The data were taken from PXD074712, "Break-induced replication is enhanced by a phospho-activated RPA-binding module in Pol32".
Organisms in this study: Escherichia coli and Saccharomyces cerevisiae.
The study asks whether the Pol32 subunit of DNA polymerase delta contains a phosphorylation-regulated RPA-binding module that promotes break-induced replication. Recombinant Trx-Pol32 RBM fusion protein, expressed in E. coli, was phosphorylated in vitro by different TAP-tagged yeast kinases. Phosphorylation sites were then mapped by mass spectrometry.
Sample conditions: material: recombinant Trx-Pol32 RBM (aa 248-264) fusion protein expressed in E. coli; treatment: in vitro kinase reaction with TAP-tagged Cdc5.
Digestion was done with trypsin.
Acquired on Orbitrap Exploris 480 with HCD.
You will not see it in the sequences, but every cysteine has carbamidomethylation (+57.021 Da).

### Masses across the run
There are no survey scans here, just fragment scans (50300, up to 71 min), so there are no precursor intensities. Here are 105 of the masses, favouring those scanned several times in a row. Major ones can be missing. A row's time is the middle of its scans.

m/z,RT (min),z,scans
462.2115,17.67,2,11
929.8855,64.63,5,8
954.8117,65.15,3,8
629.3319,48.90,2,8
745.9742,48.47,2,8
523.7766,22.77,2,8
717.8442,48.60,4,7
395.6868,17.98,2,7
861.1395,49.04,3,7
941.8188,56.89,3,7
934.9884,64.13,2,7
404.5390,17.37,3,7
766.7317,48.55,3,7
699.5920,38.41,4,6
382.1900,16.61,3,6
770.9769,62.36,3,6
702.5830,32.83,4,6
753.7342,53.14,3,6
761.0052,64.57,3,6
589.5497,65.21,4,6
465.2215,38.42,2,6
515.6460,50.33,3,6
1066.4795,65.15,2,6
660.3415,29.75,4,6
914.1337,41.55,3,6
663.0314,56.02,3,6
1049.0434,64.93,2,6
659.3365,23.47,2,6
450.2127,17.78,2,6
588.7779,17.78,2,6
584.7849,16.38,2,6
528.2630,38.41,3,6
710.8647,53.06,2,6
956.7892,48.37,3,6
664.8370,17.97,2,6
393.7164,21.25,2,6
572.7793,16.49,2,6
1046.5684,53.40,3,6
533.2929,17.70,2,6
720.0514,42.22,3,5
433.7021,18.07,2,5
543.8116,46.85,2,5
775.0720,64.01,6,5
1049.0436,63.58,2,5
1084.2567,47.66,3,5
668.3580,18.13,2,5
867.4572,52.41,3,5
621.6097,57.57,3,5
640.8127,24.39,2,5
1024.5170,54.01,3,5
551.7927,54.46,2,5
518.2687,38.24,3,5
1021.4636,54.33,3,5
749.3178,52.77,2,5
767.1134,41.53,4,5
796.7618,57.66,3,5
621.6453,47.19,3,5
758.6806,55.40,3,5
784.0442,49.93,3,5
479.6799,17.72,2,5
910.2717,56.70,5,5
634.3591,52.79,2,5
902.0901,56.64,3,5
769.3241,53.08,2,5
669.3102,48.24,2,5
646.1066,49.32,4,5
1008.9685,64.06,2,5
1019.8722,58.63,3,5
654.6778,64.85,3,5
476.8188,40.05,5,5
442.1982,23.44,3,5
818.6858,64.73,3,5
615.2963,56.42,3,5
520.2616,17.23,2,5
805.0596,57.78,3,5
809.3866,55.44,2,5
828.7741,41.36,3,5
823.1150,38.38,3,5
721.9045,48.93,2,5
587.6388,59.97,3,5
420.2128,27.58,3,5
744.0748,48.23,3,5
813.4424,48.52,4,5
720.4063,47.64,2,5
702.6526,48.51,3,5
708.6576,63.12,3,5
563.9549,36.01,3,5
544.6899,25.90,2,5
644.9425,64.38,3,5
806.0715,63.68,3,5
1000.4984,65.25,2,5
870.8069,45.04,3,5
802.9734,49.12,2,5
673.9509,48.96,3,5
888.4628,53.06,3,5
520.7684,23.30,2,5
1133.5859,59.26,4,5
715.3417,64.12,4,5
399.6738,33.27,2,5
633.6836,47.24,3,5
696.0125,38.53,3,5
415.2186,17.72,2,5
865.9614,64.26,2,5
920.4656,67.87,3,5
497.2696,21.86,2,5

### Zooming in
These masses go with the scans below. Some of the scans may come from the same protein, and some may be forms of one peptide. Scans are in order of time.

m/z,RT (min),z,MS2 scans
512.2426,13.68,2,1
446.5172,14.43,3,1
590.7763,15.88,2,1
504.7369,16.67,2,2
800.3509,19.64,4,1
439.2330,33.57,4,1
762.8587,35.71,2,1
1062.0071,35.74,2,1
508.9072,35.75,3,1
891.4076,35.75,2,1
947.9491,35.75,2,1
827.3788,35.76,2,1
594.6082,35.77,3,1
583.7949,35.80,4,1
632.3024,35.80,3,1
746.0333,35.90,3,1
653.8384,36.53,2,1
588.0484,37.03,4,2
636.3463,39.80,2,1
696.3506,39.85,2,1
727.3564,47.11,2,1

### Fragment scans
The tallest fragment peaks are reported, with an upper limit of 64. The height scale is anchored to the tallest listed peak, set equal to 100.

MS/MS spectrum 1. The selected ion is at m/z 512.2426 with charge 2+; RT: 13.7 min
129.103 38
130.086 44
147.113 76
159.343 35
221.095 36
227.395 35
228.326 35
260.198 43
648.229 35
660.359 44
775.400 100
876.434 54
Top hit: M(ox)TDNNTALK
Certainty: 0.99
Source protein: Ferric uptake regulation protein (fur, P0A9B1)
Interpreted peaks: y1 = 147.113 | y2 = 260.198 | y6 = 660.359 | y7 = 775.400 | y8 = 876.434 | y1-H2O = 129.103 | y1-NH3 = 130.086 | a2 = 221.095

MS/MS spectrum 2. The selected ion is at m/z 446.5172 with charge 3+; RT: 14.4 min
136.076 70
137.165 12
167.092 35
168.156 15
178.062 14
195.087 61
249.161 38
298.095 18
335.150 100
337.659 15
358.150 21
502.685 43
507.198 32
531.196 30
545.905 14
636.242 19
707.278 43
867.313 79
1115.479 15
Top hit: LYGHCAEGDCR
Certainty: 0.99
Source protein: Ferric uptake regulation protein (fur, P0A9B1)
Interpreted peaks: y2 = 335.150 | y4 = 507.198 | y5 = 636.242 | y6 = 707.278 | y7 = 867.313 | y8++ = 502.685 | y9++ = 531.196 | a2 = 249.161 | internal-GH-CO = 167.092 | internal-GH = 195.087 | internal-HC = 298.095 | internal-YGH = 358.150 | immonium Y = 136.076

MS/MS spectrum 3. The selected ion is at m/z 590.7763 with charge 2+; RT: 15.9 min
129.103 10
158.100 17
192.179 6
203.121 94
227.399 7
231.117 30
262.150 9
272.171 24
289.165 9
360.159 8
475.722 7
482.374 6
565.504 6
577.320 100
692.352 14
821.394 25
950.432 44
Top hit: MVEEDPAHPR
Certainty: 0.99
Source protein: DNA-binding dual transcriptional regulator OmpR (ompR, P0AA18)
Interpreted peaks: y2 = 272.171 | y5 = 577.320 | y5++ = 289.165 | y6 = 692.352 | y7 = 821.394 | y8 = 950.432 | y8++ = 475.722 | b2 = 231.117 | b3 = 360.159 | a2 = 203.121

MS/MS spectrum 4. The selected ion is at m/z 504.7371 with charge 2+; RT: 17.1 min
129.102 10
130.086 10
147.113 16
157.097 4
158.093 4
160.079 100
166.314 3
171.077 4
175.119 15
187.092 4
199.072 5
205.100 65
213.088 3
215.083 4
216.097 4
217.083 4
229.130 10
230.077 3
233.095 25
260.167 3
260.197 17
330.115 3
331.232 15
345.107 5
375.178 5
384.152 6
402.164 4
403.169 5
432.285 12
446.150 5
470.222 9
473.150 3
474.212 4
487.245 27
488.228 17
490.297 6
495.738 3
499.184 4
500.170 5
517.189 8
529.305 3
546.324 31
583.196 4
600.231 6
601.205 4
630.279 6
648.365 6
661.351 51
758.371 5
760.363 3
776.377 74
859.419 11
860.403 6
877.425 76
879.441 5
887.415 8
Top hit: MTDN(deam)NTALK
Certainty: 0.98
Source protein: Ferric uptake regulation protein (fur, P0A9B1)
Interpreted peaks: y1 = 147.113 | y2 = 260.197 | y3 = 331.232 | y4 = 432.285 | y5 = 546.324 | y6 = 661.351 | y7 = 776.377 | y8 = 877.425 | b2 = 233.095 | y1-H2O = 129.102 | y1-NH3 = 130.086 | y7-H2O = 758.371 | y8-H2O = 859.419 | y8-NH3 = 860.403 | b2-H2O = 215.083 | b3-H2O = 330.115 | a2 = 205.100 | internal-TD-H2O = 199.072 | internal-NT = 216.097 | internal-TD = 217.083 | internal-N(deam)N = 230.077 | internal-DN(deam)N = 345.107 | internal-N(deam)NTA = 402.164 | internal-TDN(deam)N = 446.150

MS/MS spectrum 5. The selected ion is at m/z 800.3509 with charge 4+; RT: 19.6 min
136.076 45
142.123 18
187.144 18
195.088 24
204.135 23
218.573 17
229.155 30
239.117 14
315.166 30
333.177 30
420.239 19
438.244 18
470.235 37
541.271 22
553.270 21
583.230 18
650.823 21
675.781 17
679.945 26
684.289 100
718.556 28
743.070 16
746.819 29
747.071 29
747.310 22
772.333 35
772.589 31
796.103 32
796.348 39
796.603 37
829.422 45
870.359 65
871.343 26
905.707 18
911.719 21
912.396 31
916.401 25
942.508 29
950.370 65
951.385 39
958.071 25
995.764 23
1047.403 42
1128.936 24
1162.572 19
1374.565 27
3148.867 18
Top hit: LTNHSLYLYGHCAEGDCREDEHAHEGK
Certainty: 0.99
Source protein: Ferric uptake regulation protein (fur, P0A9B1)
Interpreted peaks: y2 = 204.135 | y3 = 333.177 | y4 = 470.235 | y5 = 541.271 | y11++ = 684.289 | y15++ = 870.359 | y16++ = 950.370 | y18++ = 1047.403 | y19++ = 1128.936 | y23+++ = 911.719 | y25++++ = 746.819 | b5 = 553.270 | b7 = 829.422 | b8 = 942.508 | b10 = 1162.572 | b16++ = 916.401 | y3-H2O = 315.166 | y11-NH3++ = 675.781 | a2 = 187.144 | precursor-NH3++++ = 796.103 | internal-GH = 195.088 | immonium Y = 136.076 | y25++++ M+1 = 747.071 | precursor-NH3++++ M+1 = 796.348 | precursor-NH3++++ M+2 = 796.603

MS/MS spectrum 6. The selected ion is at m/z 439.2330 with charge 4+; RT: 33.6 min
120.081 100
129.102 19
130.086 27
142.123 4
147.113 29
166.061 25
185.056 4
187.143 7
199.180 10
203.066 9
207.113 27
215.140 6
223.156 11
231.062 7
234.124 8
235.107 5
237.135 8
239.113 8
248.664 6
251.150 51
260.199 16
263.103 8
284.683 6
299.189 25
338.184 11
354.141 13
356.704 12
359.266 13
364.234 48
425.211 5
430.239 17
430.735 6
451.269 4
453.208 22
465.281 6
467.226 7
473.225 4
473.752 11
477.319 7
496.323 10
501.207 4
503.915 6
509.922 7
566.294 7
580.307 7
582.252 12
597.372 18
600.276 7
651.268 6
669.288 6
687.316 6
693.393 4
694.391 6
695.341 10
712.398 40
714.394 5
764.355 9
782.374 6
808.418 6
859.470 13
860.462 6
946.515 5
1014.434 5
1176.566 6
Top hit: IIHLTDDSFDTHVLK
Certainty: 0.75
Competing matches: something unlisted (0.25)
Interpreted peaks: y1 = 147.113 | y2 = 260.199 | y3 = 359.266 | y4 = 496.323 | y4++ = 248.664 | y5 = 597.372 | y5++ = 299.189 | y6 = 712.398 | y6++ = 356.704 | y7 = 859.470 | y7++ = 430.239 | y8 = 946.515 | y8++ = 473.752 | y10 = 1176.566 | y13+++ = 509.922 | b3 = 364.234 | b4 = 477.319 | b6 = 693.393 | b7 = 808.418 | y1-H2O = 129.102 | y1-NH3 = 130.086 | y6-H2O = 694.391 | a2 = 199.180 | internal-DS-H2O = 185.056 | internal-LT-CO = 187.143 | internal-DS = 203.066 | internal-SF-CO = 207.113 | internal-LT = 215.140 | internal-IH-CO = 223.156 | internal-DD = 231.062 | internal-SF = 235.107 | internal-HV = 237.135 | internal-TH = 239.113 | internal-IH = 251.150 | internal-FD = 263.103 | internal-THV = 338.184 | internal-DTH = 354.141 | internal-THVL = 451.269 | internal-DTHV = 453.208 | internal-IHLT = 465.281 | internal-HLTD = 467.226 | internal-FDTH = 501.207 | immonium F = 120.081

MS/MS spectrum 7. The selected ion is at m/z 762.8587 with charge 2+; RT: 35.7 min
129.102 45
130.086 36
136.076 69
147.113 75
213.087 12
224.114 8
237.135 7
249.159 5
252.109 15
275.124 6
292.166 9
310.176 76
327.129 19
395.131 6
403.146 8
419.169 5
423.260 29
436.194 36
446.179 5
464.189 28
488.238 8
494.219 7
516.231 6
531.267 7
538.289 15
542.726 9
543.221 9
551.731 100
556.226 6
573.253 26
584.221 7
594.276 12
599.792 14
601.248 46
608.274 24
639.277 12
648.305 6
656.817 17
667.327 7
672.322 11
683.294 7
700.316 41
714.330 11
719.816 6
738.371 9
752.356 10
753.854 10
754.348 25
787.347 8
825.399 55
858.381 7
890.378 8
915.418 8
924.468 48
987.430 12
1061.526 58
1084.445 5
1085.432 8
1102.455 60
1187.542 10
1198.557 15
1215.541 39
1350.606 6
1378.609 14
Top hit: PDNHHVSAEDLYK
Certainty: 0.99
Source protein: Ferric uptake regulation protein (fur, P0A9B1)
Interpreted peaks: y1 = 147.113 | y2 = 310.176 | y3 = 423.260 | y4 = 538.289 | y5 = 667.327 | y6 = 738.371 | y7 = 825.399 | y8 = 924.468 | y9 = 1061.526 | y9++ = 531.267 | y10++ = 599.792 | y11++ = 656.817 | y12++ = 714.330 | b2 = 213.087 | b3 = 327.129 | b4 = 464.189 | b5 = 601.248 | b6 = 700.316 | b7 = 787.347 | b8 = 858.381 | b9 = 987.430 | b9++ = 494.219 | b10 = 1102.455 | b10++ = 551.731 | b11 = 1215.541 | b11++ = 608.274 | b12 = 1378.609 | y1-H2O = 129.102 | y1-NH3 = 130.086 | y2-H2O = 292.166 | y11-NH3++ = 648.305 | b4-H2O = 446.179 | b5-NH3 = 584.221 | b6-NH3 = 683.294 | b10-H2O = 1084.445 | b10-NH3 = 1085.432 | b10-H2O++ = 542.726 | b10-NH3++ = 543.221 | a4 = 436.194 | a5 = 573.253 | a6 = 672.322 | a11 = 1187.542 | a12 = 1350.606 | precursor-H2O++ = 753.854 | precursor-NH3++ = 754.348 | internal-NH-CO = 224.114 | internal-HV = 237.135 | internal-NH = 252.109 | internal-HH = 275.124 | internal-SAED = 403.146 | internal-NHHV = 488.238 | immonium Y = 136.076

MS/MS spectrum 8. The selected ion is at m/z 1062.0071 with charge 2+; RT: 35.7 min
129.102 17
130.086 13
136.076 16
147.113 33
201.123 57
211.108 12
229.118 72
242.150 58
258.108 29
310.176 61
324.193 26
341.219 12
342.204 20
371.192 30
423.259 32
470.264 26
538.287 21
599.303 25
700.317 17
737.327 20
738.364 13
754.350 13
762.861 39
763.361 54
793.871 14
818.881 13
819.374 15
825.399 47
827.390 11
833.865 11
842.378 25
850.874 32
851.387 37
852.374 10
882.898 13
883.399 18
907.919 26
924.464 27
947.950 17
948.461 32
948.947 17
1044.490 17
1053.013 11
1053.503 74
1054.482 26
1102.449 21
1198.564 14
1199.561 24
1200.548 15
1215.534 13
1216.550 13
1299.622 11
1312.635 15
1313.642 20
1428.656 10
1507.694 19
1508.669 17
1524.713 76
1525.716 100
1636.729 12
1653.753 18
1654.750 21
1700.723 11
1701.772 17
Against scan 7, the neutral mass is about 598.30 Da heavier. Shared peaks include that scan's y1, y2, y3, y4, y6, y7 and y8. Moved by the same mass, divided by the ion's charge: scan 7's b5 to 1199.561 (b10 here), b10 to 1700.723 (b15 here), b10++ to 850.874 (b15++ here).
Top hit: EVLQEPDNHHVSAEDLYK
Certainty: 0.99
Source protein: Ferric uptake regulation protein (fur, P0A9B1)
Interpreted peaks: y1 = 147.113 | y2 = 310.176 | y3 = 423.259 | y4 = 538.287 | y6 = 738.364 | y7 = 825.399 | y8 = 924.464 | y10 = 1198.564 | y11 = 1312.635 | y13 = 1524.713 | y13++ = 762.861 | y14 = 1653.753 | y14++ = 827.390 | y16++ = 947.950 | b2 = 229.118 | b3 = 342.204 | b4 = 470.264 | b5 = 599.303 | b10 = 1199.561 | b15 = 1700.723 | b15++ = 850.874 | y1-H2O = 129.102 | y1-NH3 = 130.086 | y13-NH3 = 1507.694 | y13-NH3++ = 754.350 | y14-NH3 = 1636.729 | y14-NH3++ = 818.881 | y15-NH3++ = 882.898 | b2-H2O = 211.108 | b3-H2O = 324.193 | b9-H2O = 1044.490 | b15-NH3++ = 842.378 | a2 = 201.123 | precursor-H2O++ = 1053.013 | precursor-NH3++ = 1053.503 | internal-LQ = 242.150 | internal-QE = 258.108 | internal-VLQ = 341.219 | internal-LQE = 371.192 | internal-PDNHHV = 700.317 | immonium Y = 136.076 | y13++ M+1 = 763.361 | y15-NH3++ M+1 = 883.399 | y11 M+1 = 1313.642 | y13 M+1 = 1525.716 | y14 M+1 = 1654.750

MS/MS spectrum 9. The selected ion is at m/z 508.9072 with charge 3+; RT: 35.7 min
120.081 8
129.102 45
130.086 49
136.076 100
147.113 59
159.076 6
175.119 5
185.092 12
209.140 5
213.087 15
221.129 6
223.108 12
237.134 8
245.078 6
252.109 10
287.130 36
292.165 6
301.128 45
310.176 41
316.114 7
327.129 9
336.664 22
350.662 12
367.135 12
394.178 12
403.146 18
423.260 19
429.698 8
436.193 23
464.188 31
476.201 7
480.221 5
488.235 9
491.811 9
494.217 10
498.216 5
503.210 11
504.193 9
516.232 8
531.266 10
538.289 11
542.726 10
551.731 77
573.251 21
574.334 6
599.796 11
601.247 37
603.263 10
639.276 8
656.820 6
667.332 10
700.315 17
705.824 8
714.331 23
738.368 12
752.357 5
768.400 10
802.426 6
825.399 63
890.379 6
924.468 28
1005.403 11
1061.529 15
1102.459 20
Same neutral mass as scan 7, in a different charge state and at about the same time. Shared peaks include that scan's y6, y7, y8, y9, y9++, y10++, y11++ and y12++.
Top hit: PDNHHVSAEDLYK
Certainty: 0.99
Source protein: Ferric uptake regulation protein (fur, P0A9B1)
Interpreted peaks: y1 = 147.113 | y2 = 310.176 | y3 = 423.260 | y4 = 538.289 | y5 = 667.332 | y6 = 738.368 | y7 = 825.399 | y8 = 924.468 | y9 = 1061.529 | y9++ = 531.266 | y10++ = 599.796 | y11++ = 656.820 | y12++ = 714.331 | b2 = 213.087 | b3 = 327.129 | b4 = 464.188 | b5 = 601.247 | b5++ = 301.128 | b6 = 700.315 | b6++ = 350.662 | b7++ = 394.178 | b8++ = 429.698 | b9++ = 494.217 | b10 = 1102.459 | b10++ = 551.731 | y1-H2O = 129.102 | y1-NH3 = 130.086 | y2-H2O = 292.165 | y12-NH3++ = 705.824 | b10-H2O++ = 542.726 | a2 = 185.092 | a4 = 436.193 | a5 = 573.251 | internal-SA = 159.076 | internal-HV-CO = 209.140 | internal-HV = 237.134 | internal-ED = 245.078 | internal-NH = 252.109 | internal-AED = 316.114 | internal-DNH = 367.135 | internal-SAED = 403.146 | internal-NHHV = 488.235 | internal-DNHH = 504.193 | immonium Y = 136.076

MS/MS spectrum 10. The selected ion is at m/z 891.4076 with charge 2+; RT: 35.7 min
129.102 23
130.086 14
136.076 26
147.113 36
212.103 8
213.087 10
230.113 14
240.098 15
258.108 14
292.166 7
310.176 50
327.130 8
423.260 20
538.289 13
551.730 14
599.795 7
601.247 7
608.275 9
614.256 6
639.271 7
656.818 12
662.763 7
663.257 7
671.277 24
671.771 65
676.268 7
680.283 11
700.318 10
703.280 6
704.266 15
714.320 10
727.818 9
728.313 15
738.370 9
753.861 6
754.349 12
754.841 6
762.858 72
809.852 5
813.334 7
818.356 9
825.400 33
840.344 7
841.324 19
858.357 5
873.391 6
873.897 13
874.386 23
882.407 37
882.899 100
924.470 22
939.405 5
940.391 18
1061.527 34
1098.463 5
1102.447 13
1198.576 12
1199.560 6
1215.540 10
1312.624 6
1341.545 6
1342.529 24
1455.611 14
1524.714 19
Relative to scan 7, the neutral mass is about 257.10 Da heavier. Shared peaks include scan 7's y3, y4, y6, y7, y8, y9, y10++ and y11++. Moved by the same mass, divided by the ion's charge: scan 7's b5 to 858.357 (b7 here), b10++ to 680.283 (b12++ here).
Top hit: QEPDNHHVSAEDLYK
Certainty: 0.99
Source protein: Ferric uptake regulation protein (fur, P0A9B1)
Interpreted peaks: y1 = 147.113 | y2 = 310.176 | y3 = 423.260 | y4 = 538.289 | y6 = 738.370 | y7 = 825.400 | y8 = 924.470 | y9 = 1061.527 | y10 = 1198.576 | y10++ = 599.795 | y11 = 1312.624 | y11++ = 656.818 | y13 = 1524.714 | y13++ = 762.858 | b2 = 258.108 | b7 = 858.357 | b12++ = 680.283 | b14++ = 818.356 | y1-H2O = 129.102 | y1-NH3 = 130.086 | y2-H2O = 292.166 | y13-NH3++ = 754.349 | b2-H2O = 240.098 | b6-H2O = 703.280 | b6-NH3 = 704.266 | b7-H2O = 840.344 | b7-NH3 = 841.324 | b8-H2O = 939.405 | b8-NH3 = 940.391 | b10-NH3 = 1098.463 | b11-NH3++ = 614.256 | b12-H2O = 1341.545 | b12-NH3 = 1342.529 | b12-H2O++ = 671.277 | b12-NH3++ = 671.771 | b13-NH3 = 1455.611 | b13-H2O++ = 727.818 | b13-NH3++ = 728.313 | a2 = 230.113 | precursor-H2O++ = 882.407 | precursor-NH3++ = 882.899 | internal-PD = 213.087 | internal-PDN = 327.130 | internal-PDNHH = 601.247 | internal-PDNHHV = 700.318 | immonium Y = 136.076

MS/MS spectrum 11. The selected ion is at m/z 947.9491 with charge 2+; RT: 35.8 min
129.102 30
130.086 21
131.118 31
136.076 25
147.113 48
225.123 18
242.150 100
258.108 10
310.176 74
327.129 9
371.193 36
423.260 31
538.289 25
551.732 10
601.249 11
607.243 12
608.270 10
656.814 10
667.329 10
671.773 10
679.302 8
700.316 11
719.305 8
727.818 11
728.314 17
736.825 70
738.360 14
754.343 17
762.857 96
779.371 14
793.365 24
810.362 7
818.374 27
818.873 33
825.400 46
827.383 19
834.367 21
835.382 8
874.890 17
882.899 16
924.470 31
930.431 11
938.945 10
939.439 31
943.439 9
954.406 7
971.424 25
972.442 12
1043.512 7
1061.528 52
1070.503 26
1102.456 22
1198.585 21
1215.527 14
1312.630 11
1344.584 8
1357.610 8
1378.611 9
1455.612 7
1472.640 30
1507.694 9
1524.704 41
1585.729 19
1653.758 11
Compared with scan 10, the neutral mass is about 113.08 Da heavier. The peaks in common include that scan's y7, y8, y9, y10, y11, y11++, y13 and y13++. Moved by the same mass, divided by the ion's charge: that scan's b2 to 371.193 (b3 here), b7 to 971.424 (b8 here), b12++ to 736.825 (b13++ here), b14++ to 874.890 (b15++ here).
Top hit: LQEPDNHHVSAEDLYK
Certainty: 0.99
Source protein: Ferric uptake regulation protein (fur, P0A9B1)
Interpreted peaks: y1 = 147.113 | y2 = 310.176 | y3 = 423.260 | y4 = 538.289 | y5 = 667.329 | y6 = 738.360 | y7 = 825.400 | y8 = 924.470 | y9 = 1061.528 | y10 = 1198.585 | y11 = 1312.630 | y11++ = 656.814 | y13 = 1524.704 | y13++ = 762.857 | y14 = 1653.758 | y14++ = 827.383 | b2 = 242.150 | b3 = 371.193 | b7 = 834.367 | b8 = 971.424 | b9 = 1070.503 | b12 = 1357.610 | b12++ = 679.302 | b13 = 1472.640 | b13++ = 736.825 | b14 = 1585.729 | b14++ = 793.365 | b15++ = 874.890 | y1-H2O = 129.102 | y1-NH3 = 130.086 | y9-H2O = 1043.512 | y13-NH3 = 1507.694 | y13-NH3++ = 754.343 | y14-H2O++ = 818.374 | y14-NH3++ = 818.873 | y15-NH3++ = 882.899 | b2-NH3 = 225.123 | b8-NH3 = 954.406 | b13-NH3 = 1455.612 | b13-H2O++ = 727.818 | b13-NH3++ = 728.314 | a8 = 943.439 | precursor-H2O++ = 938.945 | precursor-NH3++ = 939.439 | internal-QE = 258.108 | internal-PDN = 327.129 | internal-PDNHH = 601.249 | internal-PDNHHV = 700.316 | immonium Y = 136.076

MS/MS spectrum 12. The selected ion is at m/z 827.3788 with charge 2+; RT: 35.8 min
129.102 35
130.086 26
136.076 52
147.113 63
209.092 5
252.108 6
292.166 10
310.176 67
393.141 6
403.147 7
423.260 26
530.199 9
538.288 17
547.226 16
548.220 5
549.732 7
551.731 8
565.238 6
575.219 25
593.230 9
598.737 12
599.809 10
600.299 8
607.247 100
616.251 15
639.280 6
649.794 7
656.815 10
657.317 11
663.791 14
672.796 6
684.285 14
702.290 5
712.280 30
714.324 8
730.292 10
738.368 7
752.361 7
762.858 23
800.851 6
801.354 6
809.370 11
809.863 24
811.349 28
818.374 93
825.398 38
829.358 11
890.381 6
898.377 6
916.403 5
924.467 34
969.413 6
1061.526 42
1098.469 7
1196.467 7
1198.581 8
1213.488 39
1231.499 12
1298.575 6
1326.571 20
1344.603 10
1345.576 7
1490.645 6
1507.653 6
Against scan 10, this peptide measures about 128.06 Da lighter. The peaks in common include scan 10's y4, y6, y7, y8, y9, y10, y11++ and y13++. Shifted by that mass, divided by the ion's charge: that scan's b7 to 730.292 (b6 here), b12++ to 616.251 (b11++ here).
Top hit: EPDNHHVSAEDLYK
Certainty: 0.99
Source protein: Ferric uptake regulation protein (fur, P0A9B1)
Interpreted peaks: y1 = 147.113 | y2 = 310.176 | y3 = 423.260 | y4 = 538.288 | y6 = 738.368 | y7 = 825.398 | y8 = 924.467 | y9 = 1061.526 | y10 = 1198.581 | y11++ = 656.815 | y12++ = 714.324 | y13++ = 762.858 | b5 = 593.230 | b6 = 730.292 | b7 = 829.358 | b11 = 1231.499 | b11++ = 616.251 | b12++ = 672.796 | b13 = 1507.653 | y1-H2O = 129.102 | y1-NH3 = 130.086 | y2-H2O = 292.166 | b2-H2O = 209.092 | b5-H2O = 575.219 | b6-H2O = 712.280 | b7-H2O = 811.349 | b8-H2O = 898.377 | b9-H2O = 969.413 | b10-H2O = 1098.469 | b10-H2O++ = 549.732 | b11-H2O = 1213.488 | b11-H2O++ = 607.247 | b12-H2O = 1326.571 | b12-H2O++ = 663.791 | a5 = 565.238 | precursor-H2O++ = 818.374 | internal-NH = 252.108 | internal-SAED = 403.147 | immonium Y = 136.076 | y11++ M+1 = 657.317

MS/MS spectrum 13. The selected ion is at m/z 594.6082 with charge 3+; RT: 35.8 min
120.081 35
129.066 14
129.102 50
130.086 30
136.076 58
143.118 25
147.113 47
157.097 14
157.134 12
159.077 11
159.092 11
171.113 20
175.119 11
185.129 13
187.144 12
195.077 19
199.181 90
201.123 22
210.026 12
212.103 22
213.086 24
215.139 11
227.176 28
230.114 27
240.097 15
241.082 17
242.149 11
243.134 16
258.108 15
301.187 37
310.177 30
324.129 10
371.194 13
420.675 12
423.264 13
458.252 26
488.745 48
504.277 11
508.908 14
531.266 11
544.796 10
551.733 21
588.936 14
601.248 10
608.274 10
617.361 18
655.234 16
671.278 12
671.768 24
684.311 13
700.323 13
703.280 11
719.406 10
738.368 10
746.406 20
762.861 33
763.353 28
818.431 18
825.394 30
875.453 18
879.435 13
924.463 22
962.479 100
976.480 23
Same neutral mass as scan 10, at another charge and at about the same time. Recurring here: that scan's b2, y1, y2, y3, y6, y7, y8 and y13++.
Top hit: QEPDNHHVSAEDLYK
Certainty: 0.99
Source protein: Ferric uptake regulation protein (fur, P0A9B1)
Interpreted peaks: y1 = 147.113 | y2 = 310.177 | y3 = 423.264 | y6 = 738.368 | y7 = 825.394 | y8 = 924.463 | y9++ = 531.266 | y13++ = 762.861 | y13+++ = 508.908 | b2 = 258.108 | y1-H2O = 129.102 | y1-NH3 = 130.086 | b2-H2O = 240.097 | b2-NH3 = 241.082 | b6-H2O = 703.280 | b7-H2O++ = 420.675 | b12-H2O++ = 671.278 | b12-NH3++ = 671.768 | a2 = 230.114 | precursor-NH3+++ = 588.936 | internal-PDNHH = 601.248 | immonium Y = 136.076

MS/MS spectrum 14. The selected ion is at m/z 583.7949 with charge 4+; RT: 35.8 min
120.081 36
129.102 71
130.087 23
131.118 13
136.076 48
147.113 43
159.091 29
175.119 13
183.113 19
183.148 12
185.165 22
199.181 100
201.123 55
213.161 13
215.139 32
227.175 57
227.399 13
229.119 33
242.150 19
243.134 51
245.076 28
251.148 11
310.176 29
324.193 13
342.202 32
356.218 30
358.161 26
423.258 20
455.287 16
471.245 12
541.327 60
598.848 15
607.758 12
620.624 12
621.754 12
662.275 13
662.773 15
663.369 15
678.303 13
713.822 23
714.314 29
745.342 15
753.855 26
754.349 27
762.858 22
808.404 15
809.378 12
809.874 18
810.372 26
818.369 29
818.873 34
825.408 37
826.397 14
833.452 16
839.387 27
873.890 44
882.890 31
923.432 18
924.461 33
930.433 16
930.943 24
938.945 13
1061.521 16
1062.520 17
Top hit: ILEVLQEPDN(-nh3)HHVSAEDLYK
Certainty: 0.25
Competing matches: ILEVLQ(-nh3)EPDNHHVSAEDLYK (0.10); something unlisted (0.65)
The doubt is over which residue is modified.
Source protein: Ferric uptake regulation protein (fur, P0A9B1), if the peptide is right
Interpreted peaks for the leading candidate: y1 = 147.113 | y2 = 310.176 | y3 = 423.258 | y7 = 825.408 | y8 = 924.461 | y9 = 1061.521 | y13++ = 754.349 | y14++ = 818.873 | y15++ = 882.890 | b2 = 227.175 | b3 = 356.218 | b4 = 455.287 | y1-H2O = 129.102 | y1-NH3 = 130.087 | y13-H2O++ = 745.342 | y14-H2O++ = 809.874 | y15-H2O++ = 873.890 | y16-H2O++ = 930.433 | a2 = 199.181 | internal-LEV-H2O = 324.193 | internal-LEV = 342.202 | internal-EDL = 358.161 | immonium Y = 136.076 | y14-H2O++ M+1 = 810.372 | y16-H2O++ M+1 = 930.943 | y9 M+1 = 1062.520

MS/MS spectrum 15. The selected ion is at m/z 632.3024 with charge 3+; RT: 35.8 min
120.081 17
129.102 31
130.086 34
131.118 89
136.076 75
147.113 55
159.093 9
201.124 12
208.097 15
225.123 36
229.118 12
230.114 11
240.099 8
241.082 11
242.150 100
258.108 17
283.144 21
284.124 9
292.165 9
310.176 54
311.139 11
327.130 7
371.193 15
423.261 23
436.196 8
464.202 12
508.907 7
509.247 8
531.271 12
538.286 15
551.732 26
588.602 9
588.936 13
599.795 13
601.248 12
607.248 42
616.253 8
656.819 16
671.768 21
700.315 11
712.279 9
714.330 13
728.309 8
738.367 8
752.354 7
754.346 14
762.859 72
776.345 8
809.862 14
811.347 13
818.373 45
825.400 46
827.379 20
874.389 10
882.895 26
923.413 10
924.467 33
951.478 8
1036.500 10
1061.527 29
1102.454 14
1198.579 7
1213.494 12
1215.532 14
Same neutral mass as scan 11, in a different charge state and at about the same time. Shared peaks include that scan's y6, y7, y8, y9, y10, y11++, y13++ and y14++.
Top hit: LQEPDNHHVSAEDLYK
Certainty: 0.99
Source protein: Ferric uptake regulation protein (fur, P0A9B1)
Interpreted peaks: y1 = 147.113 | y2 = 310.176 | y3 = 423.261 | y4 = 538.286 | y6 = 738.367 | y7 = 825.400 | y8 = 924.467 | y9 = 1061.527 | y9++ = 531.271 | y10 = 1198.579 | y10++ = 599.795 | y11++ = 656.819 | y12++ = 714.330 | y13++ = 762.859 | y13+++ = 508.907 | y14++ = 827.379 | b2 = 242.150 | b3 = 371.193 | y1-H2O = 129.102 | y1-NH3 = 130.086 | y2-H2O = 292.165 | y13-NH3++ = 754.346 | y14-H2O++ = 818.373 | y15-NH3++ = 882.895 | b2-NH3 = 225.123 | b13-NH3++ = 728.309 | internal-DL-CO = 201.124 | internal-DL = 229.118 | internal-QE-CO = 230.114 | internal-QE-H2O = 240.099 | internal-QE = 258.108 | internal-PDN = 327.130 | internal-PDNHH = 601.248 | internal-PDNHHV = 700.315 | immonium Y = 136.076

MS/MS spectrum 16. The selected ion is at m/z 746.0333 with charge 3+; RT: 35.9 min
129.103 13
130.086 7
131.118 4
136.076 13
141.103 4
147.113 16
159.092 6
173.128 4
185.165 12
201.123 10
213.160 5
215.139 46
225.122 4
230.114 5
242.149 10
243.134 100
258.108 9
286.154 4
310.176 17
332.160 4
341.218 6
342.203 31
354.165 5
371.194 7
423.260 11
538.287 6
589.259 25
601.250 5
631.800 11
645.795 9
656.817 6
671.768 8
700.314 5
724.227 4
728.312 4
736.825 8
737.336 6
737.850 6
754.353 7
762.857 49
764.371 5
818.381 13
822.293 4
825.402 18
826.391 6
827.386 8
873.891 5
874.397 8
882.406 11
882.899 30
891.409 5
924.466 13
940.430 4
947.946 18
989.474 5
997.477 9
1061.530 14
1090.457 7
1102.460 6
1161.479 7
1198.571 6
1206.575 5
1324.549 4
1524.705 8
Relative to scan 8, the neutral mass is about 113.08 Da heavier. Recurring here: that scan's y2, y3, y4, y7, y13, y13++, y14++ and y16++. Shifted by that mass: that scan's b2 to 342.203 (b3 here).
Top hit: LEVLQEPDNHHVSAEDLYK
Certainty: 0.99
Source protein: Ferric uptake regulation protein (fur, P0A9B1)
Interpreted peaks: y1 = 147.113 | y2 = 310.176 | y3 = 423.260 | y4 = 538.287 | y7 = 825.402 | y9 = 1061.530 | y13 = 1524.705 | y13++ = 762.857 | y14++ = 827.386 | y15++ = 891.409 | y16++ = 947.946 | y17++ = 997.477 | b2 = 243.134 | b3 = 342.203 | b8 = 924.466 | b11++ = 656.817 | y1-H2O = 129.103 | y1-NH3 = 130.086 | y15-H2O++ = 882.406 | y15-NH3++ = 882.899 | b2-H2O = 225.122 | a2 = 215.139 | internal-VL-CO = 185.165 | internal-VL = 213.160 | internal-QE-CO = 230.114 | internal-LQ = 242.149 | internal-QE = 258.108 | internal-VLQ = 341.218 | internal-LQE = 371.194 | internal-PDNHH = 601.250 | internal-PDNHHV = 700.314 | immonium Y = 136.076

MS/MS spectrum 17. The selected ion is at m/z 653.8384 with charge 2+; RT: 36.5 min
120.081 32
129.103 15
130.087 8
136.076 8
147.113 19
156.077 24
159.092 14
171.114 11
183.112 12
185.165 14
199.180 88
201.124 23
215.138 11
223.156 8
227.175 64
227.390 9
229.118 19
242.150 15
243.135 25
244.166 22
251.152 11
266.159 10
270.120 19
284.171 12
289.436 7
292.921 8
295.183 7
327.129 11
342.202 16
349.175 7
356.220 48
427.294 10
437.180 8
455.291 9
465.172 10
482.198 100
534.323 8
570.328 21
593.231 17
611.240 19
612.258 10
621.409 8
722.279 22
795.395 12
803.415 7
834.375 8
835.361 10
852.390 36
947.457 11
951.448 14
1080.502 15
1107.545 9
Top hit: ILEVLQEPDNH
Certainty: 0.99
Source protein: Ferric uptake regulation protein (fur, P0A9B1)
Interpreted peaks: y1 = 156.077 | y2 = 270.120 | y4 = 482.198 | y5 = 611.240 | y7 = 852.390 | y8 = 951.448 | y9 = 1080.502 | b2 = 227.175 | b3 = 356.220 | b4 = 455.291 | y4-NH3 = 465.172 | y5-H2O = 593.231 | y6-NH3 = 722.279 | y7-H2O = 834.375 | y7-NH3 = 835.361 | a2 = 199.180 | a4 = 427.294 | internal-EV-CO = 201.124 | internal-LE-CO = 215.138 | internal-EV = 229.118 | internal-LQ = 242.150 | internal-LE = 243.135 | internal-PDN = 327.129 | internal-LEV = 342.202

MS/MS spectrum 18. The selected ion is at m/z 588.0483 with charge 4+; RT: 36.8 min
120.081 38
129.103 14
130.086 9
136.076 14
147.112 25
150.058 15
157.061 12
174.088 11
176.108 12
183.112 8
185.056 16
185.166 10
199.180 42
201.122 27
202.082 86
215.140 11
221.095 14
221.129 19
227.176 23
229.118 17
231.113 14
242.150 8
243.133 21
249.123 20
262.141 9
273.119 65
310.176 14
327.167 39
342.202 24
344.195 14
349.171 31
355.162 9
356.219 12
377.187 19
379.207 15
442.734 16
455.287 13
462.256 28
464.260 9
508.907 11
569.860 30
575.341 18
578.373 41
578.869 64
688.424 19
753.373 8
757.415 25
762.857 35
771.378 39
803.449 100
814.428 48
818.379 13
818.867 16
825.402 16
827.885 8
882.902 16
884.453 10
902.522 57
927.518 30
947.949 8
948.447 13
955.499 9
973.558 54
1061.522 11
Compared with scan 16, the neutral mass is about 113.09 Da heavier. Shared peaks include that scan's y1, y2, y7, y9, y13++ and y16++. Moved by the same mass: scan 16's b2 to 356.219 (b3 here), b3 to 455.287 (b4 here).
Top hit: ILEVLQEPDNHHVSAEDLYK
Certainty: 0.90
Source protein: Ferric uptake regulation protein (fur, P0A9B1)
Interpreted peaks: y1 = 147.112 | y2 = 310.176 | y7 = 825.402 | y9 = 1061.522 | y13++ = 762.857 | y13+++ = 508.907 | y16++ = 947.949 | b2 = 227.176 | b3 = 356.219 | b4 = 455.287 | y1-H2O = 129.103 | y1-NH3 = 130.086 | y14-H2O++ = 818.379 | y14-NH3++ = 818.867 | y15-NH3++ = 882.902 | a2 = 199.180 | immonium Y = 136.076 | y16++ M+1 = 948.447

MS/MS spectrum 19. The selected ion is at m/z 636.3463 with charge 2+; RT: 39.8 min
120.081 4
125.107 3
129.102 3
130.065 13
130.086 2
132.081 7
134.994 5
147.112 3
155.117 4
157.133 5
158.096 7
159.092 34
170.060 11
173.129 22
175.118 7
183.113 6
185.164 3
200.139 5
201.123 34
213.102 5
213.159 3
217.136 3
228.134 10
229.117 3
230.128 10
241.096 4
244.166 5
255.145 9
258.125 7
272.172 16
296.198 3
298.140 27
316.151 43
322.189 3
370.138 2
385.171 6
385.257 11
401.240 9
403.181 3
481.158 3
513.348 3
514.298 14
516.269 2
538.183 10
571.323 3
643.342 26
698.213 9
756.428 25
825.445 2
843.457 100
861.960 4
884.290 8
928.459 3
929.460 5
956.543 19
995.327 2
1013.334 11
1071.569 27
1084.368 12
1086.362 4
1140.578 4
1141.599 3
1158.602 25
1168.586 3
Top hit: LSDISLEELPR
Certainty: 0.99
Source protein: DNA repair protein RadA (radA, P24554)
Interpreted peaks: y1 = 175.118 | y2 = 272.172 | y3 = 385.257 | y4 = 514.298 | y5 = 643.342 | y6 = 756.428 | y7 = 843.457 | y8 = 956.543 | y9 = 1071.569 | y10 = 1158.602 | b2 = 201.123 | b3 = 316.151 | b5 = 516.269 | y2-NH3 = 255.145 | y7-H2O = 825.445 | y10-H2O = 1140.578 | b2-H2O = 183.113 | b3-H2O = 298.140 | a2 = 173.129 | internal-DI = 229.117 | internal-SDIS = 403.181

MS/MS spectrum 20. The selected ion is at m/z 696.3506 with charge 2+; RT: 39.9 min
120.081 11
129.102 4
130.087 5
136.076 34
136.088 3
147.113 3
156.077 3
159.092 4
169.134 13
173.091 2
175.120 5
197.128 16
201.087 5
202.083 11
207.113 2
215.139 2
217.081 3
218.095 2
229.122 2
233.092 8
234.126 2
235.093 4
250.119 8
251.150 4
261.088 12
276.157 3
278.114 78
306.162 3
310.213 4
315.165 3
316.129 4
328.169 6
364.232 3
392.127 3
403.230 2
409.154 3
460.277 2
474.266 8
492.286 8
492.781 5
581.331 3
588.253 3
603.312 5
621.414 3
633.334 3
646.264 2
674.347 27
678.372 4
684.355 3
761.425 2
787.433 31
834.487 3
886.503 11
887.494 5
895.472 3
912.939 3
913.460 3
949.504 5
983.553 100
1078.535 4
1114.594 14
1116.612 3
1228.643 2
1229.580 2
Top hit: YNMPVIAEAVER
Certainty: 0.99
Source protein: DNA polymerase III subunit theta (holE, P0ABT0)
Interpreted peaks: y1 = 175.120 | y3 = 403.230 | y4 = 474.266 | y5 = 603.312 | y6 = 674.347 | y7 = 787.433 | y8 = 886.503 | y9 = 983.553 | y9++ = 492.286 | y10 = 1114.594 | y11 = 1228.643 | b2 = 278.114 | b3 = 409.154 | b2-NH3 = 261.088 | b3-NH3 = 392.127 | b5-NH3 = 588.253 | a2 = 250.119 | internal-PV-CO = 169.134 | internal-AE-CO = 173.091 | internal-PV = 197.128 | internal-AE = 201.087 | internal-PVI = 310.213 | internal-MPV = 328.169 | internal-PVIAEA = 581.331 | immonium Y = 136.076

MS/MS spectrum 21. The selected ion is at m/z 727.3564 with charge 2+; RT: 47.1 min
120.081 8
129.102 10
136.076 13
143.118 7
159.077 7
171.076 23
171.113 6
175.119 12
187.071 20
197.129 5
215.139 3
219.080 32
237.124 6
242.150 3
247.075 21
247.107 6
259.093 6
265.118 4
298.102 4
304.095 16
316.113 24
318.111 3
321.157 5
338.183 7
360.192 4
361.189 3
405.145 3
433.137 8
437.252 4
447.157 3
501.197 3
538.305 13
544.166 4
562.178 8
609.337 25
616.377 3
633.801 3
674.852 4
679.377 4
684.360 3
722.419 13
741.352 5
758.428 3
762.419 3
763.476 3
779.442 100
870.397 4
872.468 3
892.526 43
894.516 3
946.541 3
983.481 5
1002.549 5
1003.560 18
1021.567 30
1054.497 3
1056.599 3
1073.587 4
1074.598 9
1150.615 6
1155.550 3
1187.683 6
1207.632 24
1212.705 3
Top hit: DMGEEIGLATVYR
Certainty: 0.99
Source protein: Ferric uptake regulation protein (fur, P0A9B1)
Interpreted peaks: y1 = 175.119 | y2 = 338.183 | y3 = 437.252 | y4 = 538.305 | y5 = 609.337 | y6 = 722.419 | y7 = 779.442 | y8 = 892.526 | y9 = 1021.567 | y10 = 1150.615 | y11 = 1207.632 | b2 = 247.075 | b3 = 304.095 | b4 = 433.137 | b5 = 562.178 | y2-NH3 = 321.157 | y7-NH3 = 762.419 | y9-H2O = 1003.560 | b5-H2O = 544.166 | a2 = 219.080 | a4 = 405.145 | internal-IG-CO = 143.118 | internal-GE-CO = 159.077 | internal-IG = 171.113 | internal-GE = 187.071 | internal-GLA = 242.150 | internal-EE = 259.093 | internal-GEE-H2O = 298.102 | internal-GEE = 316.113 | internal-MGE = 318.111 | internal-MGEE = 447.157 | immonium Y = 136.076

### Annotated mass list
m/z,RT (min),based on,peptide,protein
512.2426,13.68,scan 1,M(ox)TDNNTALK,fur
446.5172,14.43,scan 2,LYGHCAEGDCR,fur
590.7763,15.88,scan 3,MVEEDPAHPR,ompR
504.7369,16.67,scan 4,MTDN(deam)NTALK,fur
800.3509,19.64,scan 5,LTNHSLYLYGHCAEGDCREDEHAHEGK,fur
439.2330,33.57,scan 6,IIHLTDDSFDTHVLK (uncertain),-
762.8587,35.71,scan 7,PDNHHVSAEDLYK,fur
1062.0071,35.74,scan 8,EVLQEPDNHHVSAEDLYK,fur
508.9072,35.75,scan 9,PDNHHVSAEDLYK,fur
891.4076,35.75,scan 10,QEPDNHHVSAEDLYK,fur
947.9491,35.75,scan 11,LQEPDNHHVSAEDLYK,fur
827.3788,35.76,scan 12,EPDNHHVSAEDLYK,fur
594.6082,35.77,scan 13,QEPDNHHVSAEDLYK,fur
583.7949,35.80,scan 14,ILEVLQEPDN(-nh3)HHVSAEDLYK (only a guess),"fur, if the peptide is right"
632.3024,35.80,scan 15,LQEPDNHHVSAEDLYK,fur
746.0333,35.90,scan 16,LEVLQEPDNHHVSAEDLYK,fur
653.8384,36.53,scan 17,ILEVLQEPDNH,fur
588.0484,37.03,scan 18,ILEVLQEPDNHHVSAEDLYK,fur
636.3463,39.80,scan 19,LSDISLEELPR,radA
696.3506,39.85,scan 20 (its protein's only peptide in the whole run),YNMPVIAEAVER,holE (rests on one peptide)
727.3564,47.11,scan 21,DMGEEIGLATVYR,fur

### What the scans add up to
- Scans 1, 2, 4, 5, 7, 8, 9, 10, 11, 12, 13, 15, 16, 17, 18 and 21: 12 peptides of Ferric uptake regulation protein (fur, P0A9B1). These scans cover residues 1-9, 22-41, 45-57 and 122-148 of its 148 residues. Scan 14 may belong here too.